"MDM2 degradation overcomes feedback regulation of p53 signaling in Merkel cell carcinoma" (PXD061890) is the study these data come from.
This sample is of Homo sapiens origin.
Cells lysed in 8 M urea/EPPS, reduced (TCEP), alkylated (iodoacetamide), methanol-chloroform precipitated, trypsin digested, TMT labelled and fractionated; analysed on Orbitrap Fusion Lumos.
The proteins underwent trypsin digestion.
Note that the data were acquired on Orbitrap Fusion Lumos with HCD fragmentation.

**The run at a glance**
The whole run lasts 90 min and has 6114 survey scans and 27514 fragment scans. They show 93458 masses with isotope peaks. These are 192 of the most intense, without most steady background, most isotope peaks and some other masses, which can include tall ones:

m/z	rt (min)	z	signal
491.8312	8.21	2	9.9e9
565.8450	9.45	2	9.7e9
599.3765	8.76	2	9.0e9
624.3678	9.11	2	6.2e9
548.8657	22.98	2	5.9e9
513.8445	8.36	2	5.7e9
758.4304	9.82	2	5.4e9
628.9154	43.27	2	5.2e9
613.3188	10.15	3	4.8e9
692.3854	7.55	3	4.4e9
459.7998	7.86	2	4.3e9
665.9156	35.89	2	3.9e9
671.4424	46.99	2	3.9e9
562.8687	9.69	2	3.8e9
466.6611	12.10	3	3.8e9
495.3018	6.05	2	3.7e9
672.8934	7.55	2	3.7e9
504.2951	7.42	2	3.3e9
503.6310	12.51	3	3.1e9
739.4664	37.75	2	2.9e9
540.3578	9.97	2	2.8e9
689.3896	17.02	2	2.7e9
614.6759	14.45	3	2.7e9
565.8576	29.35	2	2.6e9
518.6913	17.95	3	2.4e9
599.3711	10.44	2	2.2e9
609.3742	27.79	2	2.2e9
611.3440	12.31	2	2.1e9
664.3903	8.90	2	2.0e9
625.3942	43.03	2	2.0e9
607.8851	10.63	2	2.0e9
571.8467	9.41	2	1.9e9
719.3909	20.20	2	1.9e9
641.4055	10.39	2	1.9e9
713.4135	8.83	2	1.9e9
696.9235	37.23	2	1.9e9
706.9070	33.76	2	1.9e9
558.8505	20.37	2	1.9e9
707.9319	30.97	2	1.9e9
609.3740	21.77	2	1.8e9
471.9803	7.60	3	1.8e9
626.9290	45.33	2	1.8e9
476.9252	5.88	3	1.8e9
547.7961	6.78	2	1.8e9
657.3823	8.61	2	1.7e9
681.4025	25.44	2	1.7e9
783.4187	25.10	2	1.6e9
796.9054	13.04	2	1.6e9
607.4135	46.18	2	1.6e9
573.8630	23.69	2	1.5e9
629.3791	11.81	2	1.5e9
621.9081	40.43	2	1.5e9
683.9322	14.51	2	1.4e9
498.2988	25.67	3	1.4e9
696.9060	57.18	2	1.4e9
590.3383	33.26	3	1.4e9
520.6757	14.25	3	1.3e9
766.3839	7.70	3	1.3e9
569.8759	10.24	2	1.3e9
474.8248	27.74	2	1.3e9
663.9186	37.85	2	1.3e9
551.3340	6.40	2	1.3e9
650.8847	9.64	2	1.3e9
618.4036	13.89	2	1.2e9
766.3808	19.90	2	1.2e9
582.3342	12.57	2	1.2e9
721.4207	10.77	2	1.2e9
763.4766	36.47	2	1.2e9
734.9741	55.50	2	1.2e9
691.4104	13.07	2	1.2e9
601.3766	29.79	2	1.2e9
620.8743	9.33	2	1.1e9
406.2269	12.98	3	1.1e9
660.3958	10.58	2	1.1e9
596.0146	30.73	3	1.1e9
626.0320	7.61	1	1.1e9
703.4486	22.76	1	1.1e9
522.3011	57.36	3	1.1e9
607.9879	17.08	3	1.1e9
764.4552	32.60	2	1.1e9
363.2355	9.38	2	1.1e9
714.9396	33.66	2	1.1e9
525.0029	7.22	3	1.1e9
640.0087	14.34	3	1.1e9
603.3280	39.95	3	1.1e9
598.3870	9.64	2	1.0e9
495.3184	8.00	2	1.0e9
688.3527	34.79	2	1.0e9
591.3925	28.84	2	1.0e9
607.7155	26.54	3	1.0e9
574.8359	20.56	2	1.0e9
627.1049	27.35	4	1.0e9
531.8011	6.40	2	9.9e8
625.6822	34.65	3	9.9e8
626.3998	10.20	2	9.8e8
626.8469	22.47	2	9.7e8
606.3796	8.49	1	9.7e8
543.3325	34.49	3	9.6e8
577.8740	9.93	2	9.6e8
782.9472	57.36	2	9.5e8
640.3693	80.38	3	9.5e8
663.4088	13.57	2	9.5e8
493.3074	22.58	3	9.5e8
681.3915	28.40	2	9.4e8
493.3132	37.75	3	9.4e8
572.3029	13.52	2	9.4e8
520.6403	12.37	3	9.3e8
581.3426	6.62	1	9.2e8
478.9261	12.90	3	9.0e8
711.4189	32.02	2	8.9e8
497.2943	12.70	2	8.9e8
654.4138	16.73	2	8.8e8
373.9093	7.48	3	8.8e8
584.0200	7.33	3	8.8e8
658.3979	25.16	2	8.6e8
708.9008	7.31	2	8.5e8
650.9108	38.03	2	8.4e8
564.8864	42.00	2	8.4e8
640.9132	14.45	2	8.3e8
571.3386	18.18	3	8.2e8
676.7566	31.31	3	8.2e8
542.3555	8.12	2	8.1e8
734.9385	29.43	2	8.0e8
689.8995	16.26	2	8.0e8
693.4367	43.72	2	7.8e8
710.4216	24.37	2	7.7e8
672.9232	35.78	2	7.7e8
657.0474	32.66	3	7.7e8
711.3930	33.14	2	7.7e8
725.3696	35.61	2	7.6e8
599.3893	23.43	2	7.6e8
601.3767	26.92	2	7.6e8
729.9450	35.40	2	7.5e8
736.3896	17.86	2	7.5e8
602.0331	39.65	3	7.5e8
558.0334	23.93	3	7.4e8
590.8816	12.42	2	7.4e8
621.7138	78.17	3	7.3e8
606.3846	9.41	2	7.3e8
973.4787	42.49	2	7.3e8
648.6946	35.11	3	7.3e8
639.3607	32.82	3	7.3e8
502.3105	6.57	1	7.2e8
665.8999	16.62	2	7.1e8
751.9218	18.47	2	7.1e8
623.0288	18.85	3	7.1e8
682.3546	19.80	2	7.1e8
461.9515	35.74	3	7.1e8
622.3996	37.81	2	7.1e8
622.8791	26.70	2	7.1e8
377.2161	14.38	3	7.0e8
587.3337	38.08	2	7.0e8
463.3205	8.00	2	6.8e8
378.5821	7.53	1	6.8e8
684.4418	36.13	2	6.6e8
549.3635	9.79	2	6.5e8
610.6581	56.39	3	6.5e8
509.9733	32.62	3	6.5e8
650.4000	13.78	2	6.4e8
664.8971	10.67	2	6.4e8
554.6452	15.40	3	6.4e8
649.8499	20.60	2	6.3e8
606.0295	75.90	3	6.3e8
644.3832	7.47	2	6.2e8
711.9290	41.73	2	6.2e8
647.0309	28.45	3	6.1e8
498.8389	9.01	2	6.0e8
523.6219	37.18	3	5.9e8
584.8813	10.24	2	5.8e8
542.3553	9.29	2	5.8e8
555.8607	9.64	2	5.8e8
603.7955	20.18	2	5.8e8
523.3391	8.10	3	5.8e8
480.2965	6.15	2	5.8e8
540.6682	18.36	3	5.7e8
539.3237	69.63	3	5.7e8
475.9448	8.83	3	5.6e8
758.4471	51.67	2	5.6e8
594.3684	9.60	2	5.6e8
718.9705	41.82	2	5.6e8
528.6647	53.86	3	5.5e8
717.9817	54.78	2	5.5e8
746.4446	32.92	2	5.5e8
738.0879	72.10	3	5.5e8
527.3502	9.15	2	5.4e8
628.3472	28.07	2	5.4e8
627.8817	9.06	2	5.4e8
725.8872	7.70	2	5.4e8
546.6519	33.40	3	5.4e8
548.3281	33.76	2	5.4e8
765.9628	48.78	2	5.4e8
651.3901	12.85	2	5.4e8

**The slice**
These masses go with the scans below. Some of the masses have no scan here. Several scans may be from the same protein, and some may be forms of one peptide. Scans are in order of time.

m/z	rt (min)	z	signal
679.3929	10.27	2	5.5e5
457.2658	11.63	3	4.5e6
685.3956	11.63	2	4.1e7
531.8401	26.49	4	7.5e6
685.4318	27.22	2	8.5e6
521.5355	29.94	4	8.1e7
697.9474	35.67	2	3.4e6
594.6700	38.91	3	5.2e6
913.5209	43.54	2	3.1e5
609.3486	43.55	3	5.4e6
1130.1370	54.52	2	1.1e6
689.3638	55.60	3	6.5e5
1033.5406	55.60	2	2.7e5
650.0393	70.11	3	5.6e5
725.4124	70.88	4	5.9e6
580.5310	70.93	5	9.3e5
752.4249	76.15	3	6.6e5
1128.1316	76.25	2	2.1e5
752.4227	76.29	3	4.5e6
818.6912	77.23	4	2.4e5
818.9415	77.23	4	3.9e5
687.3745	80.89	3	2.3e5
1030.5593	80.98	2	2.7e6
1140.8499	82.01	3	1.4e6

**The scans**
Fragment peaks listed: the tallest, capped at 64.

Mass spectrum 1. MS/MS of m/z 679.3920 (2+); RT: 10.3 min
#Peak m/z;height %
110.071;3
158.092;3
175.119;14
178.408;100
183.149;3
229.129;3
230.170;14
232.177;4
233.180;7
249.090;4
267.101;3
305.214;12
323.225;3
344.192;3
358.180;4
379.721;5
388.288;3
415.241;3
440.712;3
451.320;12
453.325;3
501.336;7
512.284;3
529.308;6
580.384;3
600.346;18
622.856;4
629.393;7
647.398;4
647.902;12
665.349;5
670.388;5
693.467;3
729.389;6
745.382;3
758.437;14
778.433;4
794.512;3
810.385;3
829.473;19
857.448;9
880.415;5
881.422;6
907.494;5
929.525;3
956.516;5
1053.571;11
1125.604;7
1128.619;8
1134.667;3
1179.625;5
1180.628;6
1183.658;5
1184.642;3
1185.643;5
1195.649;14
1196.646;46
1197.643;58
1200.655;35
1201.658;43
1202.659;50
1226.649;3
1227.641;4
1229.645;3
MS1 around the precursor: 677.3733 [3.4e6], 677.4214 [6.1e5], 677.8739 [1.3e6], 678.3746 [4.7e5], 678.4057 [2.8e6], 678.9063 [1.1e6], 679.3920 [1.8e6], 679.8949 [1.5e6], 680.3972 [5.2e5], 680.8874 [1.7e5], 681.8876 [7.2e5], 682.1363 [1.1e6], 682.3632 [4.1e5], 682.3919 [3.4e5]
Identified fragments: 175.119 [y1] | 529.308 [y5] | 600.346 [y6] | 729.389 [y7] | 857.448 [y8] | 956.516 [y9] | 501.336 [b2] | 629.393 [b3] | 758.437 [b4] | 829.473 [b5] | 1183.658 [b9] | 158.092 [y1-NH3] | 229.129 [y2-NH3] | 512.284 [y5-NH3] | 670.388 [parent-H2O++] | 305.214 [intact tag]
Rank 1: (+304.21)-PVQEAPSVAR
Est. probability: 99%

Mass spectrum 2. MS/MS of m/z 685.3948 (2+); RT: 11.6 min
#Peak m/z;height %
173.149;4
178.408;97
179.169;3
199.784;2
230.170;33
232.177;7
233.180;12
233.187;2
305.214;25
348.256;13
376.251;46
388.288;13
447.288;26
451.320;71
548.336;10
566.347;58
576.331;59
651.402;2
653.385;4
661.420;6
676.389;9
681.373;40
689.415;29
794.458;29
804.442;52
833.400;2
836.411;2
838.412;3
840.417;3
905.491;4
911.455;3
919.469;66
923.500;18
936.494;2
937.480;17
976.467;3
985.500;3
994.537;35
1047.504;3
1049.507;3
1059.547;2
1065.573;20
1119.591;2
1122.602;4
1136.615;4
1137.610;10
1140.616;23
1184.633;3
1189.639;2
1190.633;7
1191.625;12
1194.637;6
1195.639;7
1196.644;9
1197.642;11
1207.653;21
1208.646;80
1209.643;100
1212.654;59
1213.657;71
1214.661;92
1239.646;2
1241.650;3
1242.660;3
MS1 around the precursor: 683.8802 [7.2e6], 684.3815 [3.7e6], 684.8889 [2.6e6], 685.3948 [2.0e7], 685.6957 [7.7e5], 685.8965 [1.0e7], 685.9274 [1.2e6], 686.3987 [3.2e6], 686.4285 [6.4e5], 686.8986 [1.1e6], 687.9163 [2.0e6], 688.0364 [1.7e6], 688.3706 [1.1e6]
Identified fragments: 451.320 [y1] | 566.347 [y2] | 681.373 [y3] | 794.458 [y4] | 923.500 [y5] | 994.537 [y6] | 376.251 [b1] | 447.288 [b2] | 576.331 [b3] | 689.415 [b4] | 804.442 [b5] | 919.469 [b6] | 905.491 [y5-H2O] | 348.256 [a1] | 548.336 [a3] | 661.420 [a4] | 676.389 [parent-H2O++] | 305.214 [intact tag]
Rank 1: (+304.21)-AAEIDDK(+304.21)
Est. probability: 99%

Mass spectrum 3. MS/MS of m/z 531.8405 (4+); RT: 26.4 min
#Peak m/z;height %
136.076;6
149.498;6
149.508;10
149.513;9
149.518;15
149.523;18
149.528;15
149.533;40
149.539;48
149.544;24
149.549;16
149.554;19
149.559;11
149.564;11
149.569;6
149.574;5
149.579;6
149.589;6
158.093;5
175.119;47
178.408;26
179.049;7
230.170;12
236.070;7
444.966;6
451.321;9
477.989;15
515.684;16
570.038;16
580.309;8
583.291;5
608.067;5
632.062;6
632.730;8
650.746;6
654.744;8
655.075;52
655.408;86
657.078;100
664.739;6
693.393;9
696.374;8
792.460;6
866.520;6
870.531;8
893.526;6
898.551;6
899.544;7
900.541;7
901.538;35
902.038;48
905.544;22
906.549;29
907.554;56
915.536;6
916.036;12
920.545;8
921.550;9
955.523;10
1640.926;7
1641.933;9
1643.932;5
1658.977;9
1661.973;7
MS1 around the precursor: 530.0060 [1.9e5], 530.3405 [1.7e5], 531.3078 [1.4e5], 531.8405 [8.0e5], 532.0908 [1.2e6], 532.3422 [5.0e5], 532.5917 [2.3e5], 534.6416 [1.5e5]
Identified fragments: 175.119 [y1] | 580.309 [y4] | 693.393 [y5] | 792.460 [y6] | 955.523 [y7] | 444.966 [b3+++] | 477.989 [b4+++] | 515.684 [b5+++] | 570.038 [b6+++] | 650.746 [b8+++] | 158.093 [y1-NH3] | 136.076 [imm(Y)]
Rank 1: (+304.21)-K(+304.21)K(+304.21)YVIYIER
Est. probability: 90%

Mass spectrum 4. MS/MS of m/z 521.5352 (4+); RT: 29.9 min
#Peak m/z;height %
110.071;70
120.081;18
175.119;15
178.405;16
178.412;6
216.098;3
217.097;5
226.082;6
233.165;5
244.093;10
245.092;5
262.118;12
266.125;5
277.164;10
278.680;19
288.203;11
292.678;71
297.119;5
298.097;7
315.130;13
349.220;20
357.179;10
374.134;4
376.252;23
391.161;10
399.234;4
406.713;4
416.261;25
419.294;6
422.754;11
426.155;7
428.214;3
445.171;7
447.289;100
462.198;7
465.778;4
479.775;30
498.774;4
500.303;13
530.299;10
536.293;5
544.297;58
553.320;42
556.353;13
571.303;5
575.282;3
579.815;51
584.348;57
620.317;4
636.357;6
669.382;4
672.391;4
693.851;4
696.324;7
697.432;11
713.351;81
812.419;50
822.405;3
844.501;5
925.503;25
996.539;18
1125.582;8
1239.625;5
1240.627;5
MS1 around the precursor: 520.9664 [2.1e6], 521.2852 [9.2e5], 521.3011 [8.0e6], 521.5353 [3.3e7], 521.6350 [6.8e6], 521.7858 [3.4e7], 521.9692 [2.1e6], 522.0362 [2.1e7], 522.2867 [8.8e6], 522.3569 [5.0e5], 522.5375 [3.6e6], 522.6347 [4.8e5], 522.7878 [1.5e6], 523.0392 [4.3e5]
Identified fragments: 175.119 [y1] | 288.203 [y2] | 416.261 [y3] | 553.320 [y4] | 277.164 [y4++] | 713.351 [y5] | 357.179 [y5++] | 812.419 [y6] | 406.713 [y6++] | 925.503 [y7] | 996.539 [y8] | 498.774 [y8++] | 1125.582 [y9] | 1239.625 [y10] | 620.317 [y10++] | 693.851 [y11++] | 376.252 [b1] | 447.289 [b2] | 584.348 [b3] | 292.678 [b3++] | 697.432 [b4] | 349.220 [b4++] | 844.501 [b5] | 422.754 [b5++] | 479.775 [b6++] | 544.297 [b7++] | 579.815 [b8++] | 636.357 [b9++] | 399.234 [y3-NH3] | 536.293 [y4-NH3] | 696.324 [y5-NH3] | 571.303 [b8-NH3++] | 419.294 [a2] | 556.353 [a3] | 216.098 [NE-CO internal] | 226.082 [NE-H2O internal] | 244.093 [NE internal] | 262.118 [FN internal] | 266.125 [HQ internal] | 297.119 [NEA-H2O internal] | 298.097 [C(+57.02)H internal] | 315.130 [NEA internal] | 391.161 [FNE internal] | 426.155 [C(+57.02)HQ internal] | 428.214 [NEAL internal] | 462.198 [FNEA internal] | 110.071 [imm(H)] | 120.081 [imm(F)] | 1240.627 [y10 isotope]
Rank 1: (+304.21)-AAHIFNEALVC(+57.02)HQIR
Est. probability: 99%

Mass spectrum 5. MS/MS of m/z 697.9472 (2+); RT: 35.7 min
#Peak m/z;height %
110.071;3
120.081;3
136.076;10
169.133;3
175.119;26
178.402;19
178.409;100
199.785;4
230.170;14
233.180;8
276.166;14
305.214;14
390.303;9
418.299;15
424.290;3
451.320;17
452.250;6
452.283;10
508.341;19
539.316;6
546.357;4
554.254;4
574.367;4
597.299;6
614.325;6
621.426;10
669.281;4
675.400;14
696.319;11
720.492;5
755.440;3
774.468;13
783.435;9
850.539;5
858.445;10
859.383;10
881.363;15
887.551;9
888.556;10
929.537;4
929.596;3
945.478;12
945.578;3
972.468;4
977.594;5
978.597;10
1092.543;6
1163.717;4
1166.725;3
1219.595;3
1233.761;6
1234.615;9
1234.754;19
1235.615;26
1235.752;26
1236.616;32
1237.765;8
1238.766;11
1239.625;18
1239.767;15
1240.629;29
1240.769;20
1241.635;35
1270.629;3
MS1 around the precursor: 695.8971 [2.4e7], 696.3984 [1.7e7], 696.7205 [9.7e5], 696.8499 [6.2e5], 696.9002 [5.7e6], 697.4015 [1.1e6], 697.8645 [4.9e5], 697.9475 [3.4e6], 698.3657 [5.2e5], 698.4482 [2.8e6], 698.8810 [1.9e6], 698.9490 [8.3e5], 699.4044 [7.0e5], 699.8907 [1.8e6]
Identified fragments: 451.320 [y1] | 508.341 [y2] | 621.426 [y3] | 720.492 [y4] | 977.594 [y6] | 418.299 [b1] | 546.357 [b2] | 675.400 [b3] | 774.468 [b4] | 887.551 [b5] | 390.303 [a1] | 305.214 [intact tag]
Rank 1: (+304.21)-LQEVIGK(+304.21)
Est. probability: 99%

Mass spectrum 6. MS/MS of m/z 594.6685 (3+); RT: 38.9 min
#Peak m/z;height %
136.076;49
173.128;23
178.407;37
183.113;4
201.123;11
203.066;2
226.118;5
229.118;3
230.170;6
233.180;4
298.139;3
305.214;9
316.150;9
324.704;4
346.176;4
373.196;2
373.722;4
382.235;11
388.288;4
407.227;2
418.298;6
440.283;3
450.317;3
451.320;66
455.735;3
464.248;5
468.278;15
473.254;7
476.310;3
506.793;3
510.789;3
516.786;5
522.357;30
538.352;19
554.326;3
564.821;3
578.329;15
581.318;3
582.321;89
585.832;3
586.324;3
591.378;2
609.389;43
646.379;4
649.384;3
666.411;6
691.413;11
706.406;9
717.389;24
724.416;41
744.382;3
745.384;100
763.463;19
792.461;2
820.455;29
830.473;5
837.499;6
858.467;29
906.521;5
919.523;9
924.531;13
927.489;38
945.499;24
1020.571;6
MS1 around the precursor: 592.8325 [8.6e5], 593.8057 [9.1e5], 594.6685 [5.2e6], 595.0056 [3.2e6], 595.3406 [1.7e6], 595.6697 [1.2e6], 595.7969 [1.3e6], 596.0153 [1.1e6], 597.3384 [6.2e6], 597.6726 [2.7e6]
Identified fragments: 451.320 [y1] | 522.357 [y2] | 609.389 [y3] | 724.416 [y4] | 837.499 [y5] | 924.531 [y6] | 468.278 [b1] | 582.321 [b2] | 745.384 [b3] | 858.467 [b4] | 945.499 [b5] | 591.378 [y3-H2O] | 706.406 [y4-H2O] | 906.521 [y6-H2O] | 927.489 [b5-H2O] | 440.283 [a1] | 554.326 [a2] | 717.389 [a3] | 830.473 [a4] | 173.128 [LS-CO internal] | 183.113 [LS-H2O internal] | 201.123 [LS internal] | 203.066 [DS internal] | 229.118 [LD internal] | 298.139 [SLD-H2O internal] | 316.150 [SLD internal] | 136.076 [imm(Y)] | 305.214 [intact tag]
Rank 1: (+304.21)-YNYLSLDSAK(+304.21)
Est. probability: 99%

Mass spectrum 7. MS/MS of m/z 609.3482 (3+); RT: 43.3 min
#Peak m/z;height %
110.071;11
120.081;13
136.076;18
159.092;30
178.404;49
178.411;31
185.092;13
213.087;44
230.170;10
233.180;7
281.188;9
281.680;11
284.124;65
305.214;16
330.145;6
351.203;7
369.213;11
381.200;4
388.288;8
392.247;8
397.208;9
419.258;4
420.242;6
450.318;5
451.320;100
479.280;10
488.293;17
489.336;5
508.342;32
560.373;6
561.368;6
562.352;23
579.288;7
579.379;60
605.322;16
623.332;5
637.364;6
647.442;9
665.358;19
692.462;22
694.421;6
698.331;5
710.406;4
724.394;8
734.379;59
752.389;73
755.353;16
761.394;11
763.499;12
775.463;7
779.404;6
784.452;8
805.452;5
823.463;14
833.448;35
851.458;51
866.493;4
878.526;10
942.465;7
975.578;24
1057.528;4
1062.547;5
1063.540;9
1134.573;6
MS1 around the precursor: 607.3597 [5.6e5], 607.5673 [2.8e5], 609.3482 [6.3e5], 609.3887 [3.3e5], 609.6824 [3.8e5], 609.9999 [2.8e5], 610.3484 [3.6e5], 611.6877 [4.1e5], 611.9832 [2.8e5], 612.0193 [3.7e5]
Identified fragments: 451.320 [y1] | 579.379 [y2] | 692.462 [y3] | 763.499 [y4] | 878.526 [y5] | 975.578 [y6] | 488.293 [y6++] | 392.247 [b1] | 479.280 [b2] | 665.358 [b3] | 752.389 [b4] | 851.458 [b5] | 1063.540 [b7] | 1134.573 [b8] | 561.368 [y2-H2O] | 562.352 [y2-NH3] | 281.680 [y2-NH3++] | 734.379 [b4-H2O] | 833.448 [b5-H2O] | 637.364 [a3] | 724.394 [a4] | 823.463 [a5] | 185.092 [PD-CO internal] | 213.087 [PD internal] | 284.124 [PDA internal] | 397.208 [PDAL internal] | 159.092 [imm(W)] | 305.214 [intact tag]
Rank 1: (+304.21)-SSWSVPDALQK(+304.21)
Est. probability: 99%

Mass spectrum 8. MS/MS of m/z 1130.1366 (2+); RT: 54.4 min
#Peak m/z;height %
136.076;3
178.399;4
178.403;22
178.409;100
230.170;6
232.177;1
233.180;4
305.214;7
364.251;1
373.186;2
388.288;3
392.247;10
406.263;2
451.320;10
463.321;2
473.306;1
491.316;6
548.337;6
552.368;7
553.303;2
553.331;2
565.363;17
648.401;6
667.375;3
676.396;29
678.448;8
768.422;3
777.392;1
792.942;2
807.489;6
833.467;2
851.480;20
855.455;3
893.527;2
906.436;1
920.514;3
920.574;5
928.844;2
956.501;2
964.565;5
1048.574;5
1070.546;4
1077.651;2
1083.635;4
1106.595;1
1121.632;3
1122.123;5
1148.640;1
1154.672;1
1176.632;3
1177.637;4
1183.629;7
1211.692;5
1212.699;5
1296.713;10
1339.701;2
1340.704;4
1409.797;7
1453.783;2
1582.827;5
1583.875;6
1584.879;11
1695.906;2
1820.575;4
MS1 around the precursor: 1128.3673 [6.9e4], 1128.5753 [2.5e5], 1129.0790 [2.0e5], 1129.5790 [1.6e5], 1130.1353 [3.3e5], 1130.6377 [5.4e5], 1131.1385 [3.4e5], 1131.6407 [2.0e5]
Identified fragments: 451.320 [y1] | 565.363 [y2] | 678.448 [y3] | 807.489 [y4] | 920.574 [y5] | 1083.635 [y6] | 1154.672 [y7] | 1211.692 [y8] | 1583.875 [y11] | 392.247 [b1] | 491.316 [b2] | 548.337 [b3] | 676.396 [b4] | 920.514 [b6] | 1048.574 [b7] | 1176.632 [b9] | 1339.701 [b10] | 473.306 [b2-H2O] | 364.251 [a1] | 463.321 [a2] | 648.401 [a4] | 1148.640 [a9] | 1121.632 [parent-NH3++] | 373.186 [QPF internal] | 136.076 [imm(Y)] | 305.214 [intact tag] | 1177.637 [b9 isotope] | 1212.699 [y8 isotope]
Rank 1: (+304.21)-SVGQPFQGAYLEINK(+304.21)
Est. probability: 99%

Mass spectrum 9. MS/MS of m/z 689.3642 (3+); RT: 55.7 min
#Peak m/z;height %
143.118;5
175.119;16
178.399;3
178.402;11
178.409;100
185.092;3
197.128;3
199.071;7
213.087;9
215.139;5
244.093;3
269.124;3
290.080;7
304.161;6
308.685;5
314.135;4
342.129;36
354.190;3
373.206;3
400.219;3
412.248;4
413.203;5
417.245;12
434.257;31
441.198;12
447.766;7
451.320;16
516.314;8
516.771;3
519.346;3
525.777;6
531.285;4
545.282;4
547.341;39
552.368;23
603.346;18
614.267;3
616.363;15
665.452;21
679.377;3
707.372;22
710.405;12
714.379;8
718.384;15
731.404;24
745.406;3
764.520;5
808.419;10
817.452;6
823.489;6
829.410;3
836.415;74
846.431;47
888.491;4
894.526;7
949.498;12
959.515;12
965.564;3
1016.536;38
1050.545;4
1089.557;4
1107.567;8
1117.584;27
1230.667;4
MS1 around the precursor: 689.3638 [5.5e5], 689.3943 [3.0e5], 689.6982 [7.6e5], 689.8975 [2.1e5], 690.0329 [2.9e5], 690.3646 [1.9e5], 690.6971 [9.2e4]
Identified fragments: 175.119 [y1] | 304.161 [y2] | 417.245 [y3] | 516.314 [y4] | 603.346 [y5] | 731.404 [y6] | 846.431 [y7] | 959.515 [y8] | 1016.536 [y9] | 1117.584 [y10] | 1230.667 [y11] | 434.257 [b1] | 547.341 [b2] | 707.372 [b3] | 836.415 [b4] | 949.498 [b5] | 1050.545 [b6] | 1107.567 [b7] | 400.219 [y3-NH3] | 714.379 [y6-NH3] | 829.410 [y7-NH3] | 1089.557 [b7-H2O] | 519.346 [a2] | 679.377 [a3] | 808.419 [a4] | 197.128 [LT-H2O internal] | 215.139 [LT internal] | 244.093 [DQ internal] | 290.080 [C(+57.02)E internal]
Rank 1: (+304.21)-EIC(+57.02)ELTGIDQSVLER
Est. probability: 99%

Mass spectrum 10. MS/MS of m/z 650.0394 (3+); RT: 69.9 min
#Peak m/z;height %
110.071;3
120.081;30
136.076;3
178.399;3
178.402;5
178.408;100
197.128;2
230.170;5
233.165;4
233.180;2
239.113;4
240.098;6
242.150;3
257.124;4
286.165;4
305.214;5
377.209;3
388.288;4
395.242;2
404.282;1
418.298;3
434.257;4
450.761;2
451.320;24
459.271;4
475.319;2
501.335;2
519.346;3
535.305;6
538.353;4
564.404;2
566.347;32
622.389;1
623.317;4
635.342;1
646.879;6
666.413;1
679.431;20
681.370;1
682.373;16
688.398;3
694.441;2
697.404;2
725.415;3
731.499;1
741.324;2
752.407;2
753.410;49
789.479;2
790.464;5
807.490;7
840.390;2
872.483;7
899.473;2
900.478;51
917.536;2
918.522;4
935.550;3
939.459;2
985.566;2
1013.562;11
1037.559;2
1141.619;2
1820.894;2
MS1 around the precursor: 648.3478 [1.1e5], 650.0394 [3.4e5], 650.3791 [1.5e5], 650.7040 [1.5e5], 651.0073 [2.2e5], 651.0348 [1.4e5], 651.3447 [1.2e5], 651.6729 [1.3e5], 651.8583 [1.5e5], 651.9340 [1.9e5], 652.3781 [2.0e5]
Identified fragments: 451.320 [y1] | 566.347 [y2] | 679.431 [y3] | 807.490 [y4] | 935.550 [y5] | 434.257 [b1] | 535.305 [b2] | 682.373 [b3] | 753.410 [b4] | 900.478 [b5] | 1013.562 [b6] | 1141.619 [b7] | 789.479 [y4-H2O] | 790.464 [y4-NH3] | 395.242 [y4-H2O++] | 917.536 [y5-H2O] | 918.522 [y5-NH3] | 459.271 [y5-H2O++] | 725.415 [a4] | 872.483 [a5] | 985.566 [a6] | 242.150 [IQ internal] | 257.124 [QQ internal] | 120.081 [imm(F)] | 305.214 [intact tag]
Rank 1: (+304.21)-ETFAFIQQLDK(+304.21)
Est. probability: 99%

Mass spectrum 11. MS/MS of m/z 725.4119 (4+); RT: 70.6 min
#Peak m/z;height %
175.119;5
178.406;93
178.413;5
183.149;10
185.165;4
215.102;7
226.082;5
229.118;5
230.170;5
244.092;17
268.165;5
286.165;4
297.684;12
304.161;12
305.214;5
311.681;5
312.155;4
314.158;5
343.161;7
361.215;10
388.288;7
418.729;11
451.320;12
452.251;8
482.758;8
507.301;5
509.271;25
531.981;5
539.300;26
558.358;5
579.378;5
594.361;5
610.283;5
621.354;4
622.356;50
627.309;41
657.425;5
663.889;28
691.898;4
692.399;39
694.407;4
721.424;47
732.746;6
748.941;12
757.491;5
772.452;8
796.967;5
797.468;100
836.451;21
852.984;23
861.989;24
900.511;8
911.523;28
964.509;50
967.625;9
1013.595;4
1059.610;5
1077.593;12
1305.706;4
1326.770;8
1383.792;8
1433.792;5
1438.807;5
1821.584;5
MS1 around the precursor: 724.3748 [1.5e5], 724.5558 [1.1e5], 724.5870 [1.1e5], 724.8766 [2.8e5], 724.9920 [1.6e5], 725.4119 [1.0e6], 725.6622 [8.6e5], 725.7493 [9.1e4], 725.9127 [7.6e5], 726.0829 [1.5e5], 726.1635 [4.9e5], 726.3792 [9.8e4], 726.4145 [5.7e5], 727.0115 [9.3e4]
Identified fragments: 175.119 [y1] | 304.161 [y2] | 627.309 [y5] | 314.158 [y5++] | 1059.610 [y6] | 1326.770 [y9] | 663.889 [y9++] | 1383.792 [y10] | 692.399 [y10++] | 748.941 [y11++] | 797.468 [y12++] | 531.981 [y12+++] | 861.989 [y13++] | 911.523 [y14++] | 452.251 [b1] | 509.271 [b2] | 622.356 [b3] | 721.424 [b4] | 836.451 [b5] | 964.509 [b6] | 1077.593 [b7] | 1305.706 [b9] | 610.283 [y5-NH3] | 852.984 [y13-H2O++] | 558.358 [b3-CH4SO] | 657.425 [b4-CH4SO] | 772.452 [b5-CH4SO] | 900.511 [b6-CH4SO] | 1013.595 [b7-CH4SO] | 594.361 [a3] | 215.102 [VD internal] | 229.118 [VE internal] | 244.092 [DQ internal] | 268.165 [PLG internal] | 343.161 [VDQ internal] | 305.214 [intact tag]
Rank 1: (+304.21)-M(+15.99)GLVDQLVEPLGPGLK(+304.21)PPEER
Est. probability: 99%

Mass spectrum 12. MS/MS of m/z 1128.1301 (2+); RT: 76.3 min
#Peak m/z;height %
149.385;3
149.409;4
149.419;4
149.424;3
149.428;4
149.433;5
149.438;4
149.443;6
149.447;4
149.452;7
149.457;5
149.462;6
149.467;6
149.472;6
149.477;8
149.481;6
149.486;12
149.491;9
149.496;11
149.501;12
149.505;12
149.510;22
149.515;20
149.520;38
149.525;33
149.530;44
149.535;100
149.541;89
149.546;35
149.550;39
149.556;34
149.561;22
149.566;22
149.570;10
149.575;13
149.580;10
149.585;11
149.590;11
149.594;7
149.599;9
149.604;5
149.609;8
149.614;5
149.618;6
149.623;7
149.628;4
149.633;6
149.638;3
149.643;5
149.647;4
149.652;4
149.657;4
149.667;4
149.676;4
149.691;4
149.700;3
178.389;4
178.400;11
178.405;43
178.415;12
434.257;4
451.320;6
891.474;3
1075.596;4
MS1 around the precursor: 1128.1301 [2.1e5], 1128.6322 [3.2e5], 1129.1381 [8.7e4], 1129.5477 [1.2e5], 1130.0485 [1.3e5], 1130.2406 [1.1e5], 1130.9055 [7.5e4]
Identified fragments: 451.320 [y1] | 434.257 [b1] | 891.474 [b5] | 1075.596 [b7]
Rank 1: (+304.21)-ELEQSLASWTQNLK(+304.21)
Est. probability: 90%

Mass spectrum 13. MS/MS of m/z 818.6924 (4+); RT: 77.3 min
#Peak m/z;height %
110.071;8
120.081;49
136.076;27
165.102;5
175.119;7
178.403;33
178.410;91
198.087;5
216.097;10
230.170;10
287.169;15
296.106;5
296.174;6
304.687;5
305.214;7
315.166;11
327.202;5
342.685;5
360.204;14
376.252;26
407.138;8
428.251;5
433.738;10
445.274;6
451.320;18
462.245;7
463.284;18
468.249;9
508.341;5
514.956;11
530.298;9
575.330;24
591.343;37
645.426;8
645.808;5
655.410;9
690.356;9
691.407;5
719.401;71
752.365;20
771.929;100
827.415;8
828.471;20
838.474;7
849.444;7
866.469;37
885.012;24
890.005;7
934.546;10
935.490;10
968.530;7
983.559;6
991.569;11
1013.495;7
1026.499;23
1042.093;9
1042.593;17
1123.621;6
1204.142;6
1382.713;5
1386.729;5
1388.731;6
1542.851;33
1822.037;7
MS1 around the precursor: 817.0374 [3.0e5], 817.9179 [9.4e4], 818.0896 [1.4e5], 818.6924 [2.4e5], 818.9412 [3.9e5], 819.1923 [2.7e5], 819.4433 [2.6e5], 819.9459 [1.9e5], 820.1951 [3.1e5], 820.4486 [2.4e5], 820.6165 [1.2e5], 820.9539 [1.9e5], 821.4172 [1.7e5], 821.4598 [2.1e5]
Identified fragments: 175.119 [y1] | 462.245 [y3] | 575.330 [y4] | 690.356 [y5] | 827.415 [y6] | 1013.495 [y7] | 1542.851 [y9] | 771.929 [y9++] | 514.956 [y9+++] | 828.471 [y10++] | 885.012 [y11++] | 934.546 [y12++] | 991.569 [y13++] | 1042.093 [y14++] | 1123.621 [y15++] | 376.252 [b1] | 463.284 [b2] | 591.343 [b3] | 719.401 [b4] | 866.469 [b5] | 1026.499 [b6] | 445.274 [b2-H2O] | 849.444 [b5-NH3] | 691.407 [a4] | 838.474 [a5] | 198.087 [SQ-H2O internal] | 216.097 [SQ internal] | 315.166 [TNV internal] | 327.202 [NVL internal] | 428.251 [TNVL internal] | 968.530 [PK(+304.21)WHD internal] | 110.071 [imm(H)] | 120.081 [imm(F)] | 136.076 [imm(Y)] | 305.214 [intact tag] | 1042.593 [y14++ isotope]
Rank 1: (+304.21)-ASQQFC(+57.02)YTNVLIPK(+304.21)WHDIWTR
Est. probability: 99%

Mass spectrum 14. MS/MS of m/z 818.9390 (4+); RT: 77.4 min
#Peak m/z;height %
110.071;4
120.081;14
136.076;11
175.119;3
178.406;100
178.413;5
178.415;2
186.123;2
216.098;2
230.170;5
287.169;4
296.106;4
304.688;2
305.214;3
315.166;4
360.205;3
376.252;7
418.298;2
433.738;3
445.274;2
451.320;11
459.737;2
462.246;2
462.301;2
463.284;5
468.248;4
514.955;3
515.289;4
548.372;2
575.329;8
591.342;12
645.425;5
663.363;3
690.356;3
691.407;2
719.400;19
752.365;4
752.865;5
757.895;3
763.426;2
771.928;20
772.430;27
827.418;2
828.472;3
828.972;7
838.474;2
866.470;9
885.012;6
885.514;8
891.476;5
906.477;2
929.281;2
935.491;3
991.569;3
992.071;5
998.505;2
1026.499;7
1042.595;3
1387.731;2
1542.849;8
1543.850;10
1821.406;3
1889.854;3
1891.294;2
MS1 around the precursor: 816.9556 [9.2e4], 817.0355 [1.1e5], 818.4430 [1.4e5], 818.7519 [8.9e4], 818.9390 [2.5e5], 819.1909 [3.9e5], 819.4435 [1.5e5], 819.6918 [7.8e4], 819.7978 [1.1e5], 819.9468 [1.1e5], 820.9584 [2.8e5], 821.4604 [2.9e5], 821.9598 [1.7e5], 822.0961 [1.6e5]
Identified fragments: 175.119 [y1] | 462.246 [y3] | 575.329 [y4] | 690.356 [y5] | 827.418 [y6] | 1542.849 [y9] | 771.928 [y9++] | 514.955 [y9+++] | 828.472 [y10++] | 885.012 [y11++] | 991.569 [y13++] | 376.252 [b1] | 463.284 [b2] | 591.342 [b3] | 719.400 [b4] | 866.470 [b5] | 1026.499 [b6] | 445.274 [b2-H2O] | 691.407 [a4] | 838.474 [a5] | 998.505 [a6] | 315.166 [TNV internal] | 110.071 [imm(H)] | 120.081 [imm(F)] | 136.076 [imm(Y)] | 305.214 [intact tag] | 515.289 [y9+++ isotope] | 772.430 [y9++ isotope] | 828.972 [y10++ isotope] | 885.514 [y11++ isotope] | 992.071 [y13++ isotope] | 1543.850 [y9 isotope]
Rank 1: (+304.21)-ASQQFC(+57.02)YTNVLIPK(+304.21)WHDIWTR picked at isotope +1
Est. probability: 98%

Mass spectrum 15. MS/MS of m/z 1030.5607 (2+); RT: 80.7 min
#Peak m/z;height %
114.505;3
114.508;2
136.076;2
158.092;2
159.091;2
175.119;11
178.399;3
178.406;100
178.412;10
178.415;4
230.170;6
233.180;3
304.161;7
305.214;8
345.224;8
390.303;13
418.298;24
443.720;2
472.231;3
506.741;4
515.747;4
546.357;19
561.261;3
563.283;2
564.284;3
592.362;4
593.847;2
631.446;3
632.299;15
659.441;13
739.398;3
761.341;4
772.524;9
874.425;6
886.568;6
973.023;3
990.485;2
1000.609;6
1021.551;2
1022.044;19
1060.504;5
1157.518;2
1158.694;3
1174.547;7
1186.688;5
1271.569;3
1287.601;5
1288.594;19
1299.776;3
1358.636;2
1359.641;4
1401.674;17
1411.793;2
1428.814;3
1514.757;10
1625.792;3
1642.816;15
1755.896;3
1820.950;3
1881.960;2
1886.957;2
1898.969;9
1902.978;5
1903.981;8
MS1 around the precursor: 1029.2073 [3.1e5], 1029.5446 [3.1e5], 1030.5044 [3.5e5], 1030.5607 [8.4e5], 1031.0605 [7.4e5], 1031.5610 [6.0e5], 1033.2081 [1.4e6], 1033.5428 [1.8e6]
Identified fragments: 175.119 [y1] | 304.161 [y2] | 561.261 [y4] | 632.299 [y5] | 761.341 [y6] | 874.425 [y7] | 1060.504 [y8] | 1174.547 [y9] | 1288.594 [y10] | 1401.674 [y11] | 1514.757 [y12] | 1642.816 [y13] | 418.298 [b1] | 546.357 [b2] | 659.441 [b3] | 772.524 [b4] | 886.568 [b5] | 1000.609 [b6] | 1186.688 [b7] | 1299.776 [b8] | 1428.814 [b9] | 158.092 [y1-NH3] | 1157.518 [y9-NH3] | 1271.569 [y10-NH3] | 1625.792 [y13-NH3] | 1411.793 [b9-NH3] | 390.303 [a1] | 631.446 [a3] | 1158.694 [a7] | 1021.551 [parent-H2O++] | 1022.044 [parent-NH3++] | 159.091 [imm(W)] | 305.214 [intact tag]
Rank 1: (+304.21)-IQILNNWLEAQEER
Est. probability: 99%

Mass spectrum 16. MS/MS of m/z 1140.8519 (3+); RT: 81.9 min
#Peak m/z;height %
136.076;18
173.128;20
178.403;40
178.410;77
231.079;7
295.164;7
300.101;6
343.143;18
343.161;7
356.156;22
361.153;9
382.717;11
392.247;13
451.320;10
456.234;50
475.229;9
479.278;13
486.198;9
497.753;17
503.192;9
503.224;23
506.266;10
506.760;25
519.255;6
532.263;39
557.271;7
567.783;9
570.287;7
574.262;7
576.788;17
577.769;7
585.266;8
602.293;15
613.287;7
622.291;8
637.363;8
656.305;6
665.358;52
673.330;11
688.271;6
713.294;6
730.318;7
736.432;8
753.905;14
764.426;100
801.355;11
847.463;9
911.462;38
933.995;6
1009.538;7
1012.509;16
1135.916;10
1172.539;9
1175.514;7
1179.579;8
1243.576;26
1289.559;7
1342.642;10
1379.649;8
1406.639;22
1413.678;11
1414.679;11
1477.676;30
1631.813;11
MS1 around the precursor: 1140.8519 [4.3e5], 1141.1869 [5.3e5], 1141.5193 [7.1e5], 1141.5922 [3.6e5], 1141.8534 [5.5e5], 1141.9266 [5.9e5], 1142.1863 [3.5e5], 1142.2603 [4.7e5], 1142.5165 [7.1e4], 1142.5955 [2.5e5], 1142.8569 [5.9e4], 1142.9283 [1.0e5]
Identified fragments: 295.164 [y2] | 392.247 [b1] | 479.278 [b2] | 665.358 [b3] | 764.426 [b4] | 911.462 [b5] | 1012.509 [b6] | 1172.539 [b7] | 1243.576 [b8] | 1406.639 [b9] | 1477.676 [b10] | 847.463 [b5-CH4SO] | 1179.579 [b8-CH4SO] | 1342.642 [b9-CH4SO] | 1413.678 [b10-CH4SO] | 637.363 [a3] | 736.432 [a4] | 343.143 [IC(+57.02)S-H2O internal] | 343.161 [LDN internal] | 356.156 [PSGN internal] | 361.153 [IC(+57.02)S internal] | 503.192 [DNIC(+57.02) internal] | 503.224 [PSGNF internal] | 602.293 [PSGNFV internal] | 136.076 [imm(Y)] | 1414.679 [b10-CH4SO isotope]
Rank 1: (+304.21)-SSWVM(+15.99)TC(+57.02)AYAPSGNFVAC(+57.02)GGLDNIC(+57.02)SIY
Est. probability: 90%

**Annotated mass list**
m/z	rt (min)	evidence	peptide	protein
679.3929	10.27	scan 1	(+304.21)-PVQEAPSVAR	STIM2
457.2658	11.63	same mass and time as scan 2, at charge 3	(+304.21)-AAEIDDK(+304.21)	SYNE2
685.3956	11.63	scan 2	(+304.21)-AAEIDDK(+304.21)	SYNE2
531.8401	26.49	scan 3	(+304.21)-K(+304.21)K(+304.21)YVIYIER	RPL26 (or a close relative)
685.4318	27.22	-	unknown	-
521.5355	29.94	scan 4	(+304.21)-AAHIFNEALVC(+57.02)HQIR	MYO1B
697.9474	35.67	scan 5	(+304.21)-LQEVIGK(+304.21)	SYNE2
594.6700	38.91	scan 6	(+304.21)-YNYLSLDSAK(+304.21)	MYO1B
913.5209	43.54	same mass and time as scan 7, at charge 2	(+304.21)-SSWSVPDALQK(+304.21)	STIM2
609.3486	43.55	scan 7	(+304.21)-SSWSVPDALQK(+304.21)	STIM2
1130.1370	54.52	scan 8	(+304.21)-SVGQPFQGAYLEINK(+304.21)	MYO1B
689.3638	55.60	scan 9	(+304.21)-EIC(+57.02)ELTGIDQSVLER	MYO1B
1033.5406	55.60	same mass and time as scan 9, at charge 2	(+304.21)-EIC(+57.02)ELTGIDQSVLER	MYO1B
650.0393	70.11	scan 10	(+304.21)-ETFAFIQQLDK(+304.21)	SYNE2
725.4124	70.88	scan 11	(+304.21)-M(+15.99)GLVDQLVEPLGPGLK(+304.21)PPEER	HADHA
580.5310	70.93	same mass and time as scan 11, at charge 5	(+304.21)-M(+15.99)GLVDQLVEPLGPGLK(+304.21)PPEER	HADHA
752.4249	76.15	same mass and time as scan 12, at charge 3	(+304.21)-ELEQSLASWTQNLK(+304.21)	SYNE2
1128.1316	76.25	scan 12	(+304.21)-ELEQSLASWTQNLK(+304.21)	SYNE2
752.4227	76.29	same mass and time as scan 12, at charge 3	(+304.21)-ELEQSLASWTQNLK(+304.21)	SYNE2
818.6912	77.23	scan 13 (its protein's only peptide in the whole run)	(+304.21)-ASQQFC(+57.02)YTNVLIPK(+304.21)WHDIWTR	NEMP1 (rests on one peptide)
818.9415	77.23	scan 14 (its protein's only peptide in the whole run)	(+304.21)-ASQQFC(+57.02)YTNVLIPK(+304.21)WHDIWTR picked at isotope +1	NEMP1 (rests on one peptide)
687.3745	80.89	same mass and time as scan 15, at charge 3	(+304.21)-IQILNNWLEAQEER	SYNE2
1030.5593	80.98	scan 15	(+304.21)-IQILNNWLEAQEER	SYNE2
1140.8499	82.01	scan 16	(+304.21)-SSWVM(+15.99)TC(+57.02)AYAPSGNFVAC(+57.02)GGLDNIC(+57.02)SIY	GNB2

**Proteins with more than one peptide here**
- Scans 1 and 7: 2 peptides of Stromal interaction molecule 2 (STIM2, Q9P246). These scans cover residues 343-353 and 707-716 of its 746 residues.
- Scans 2, 5, 10, 12 and 15: 5 peptides of Nesprin-2 (SYNE2, Q8WXH0). These scans cover residues 5179-5192, 5337-5343, 5853-5866, 5989-5995 and 6019-6029 of its 6885 residues.
- Scans 4, 6, 8 and 9: 4 peptides of Unconventional myosin-Ib (MYO1B, O43795). These scans cover residues 232-241, 308-322, 603-617 and 958-972 of its 1136 residues.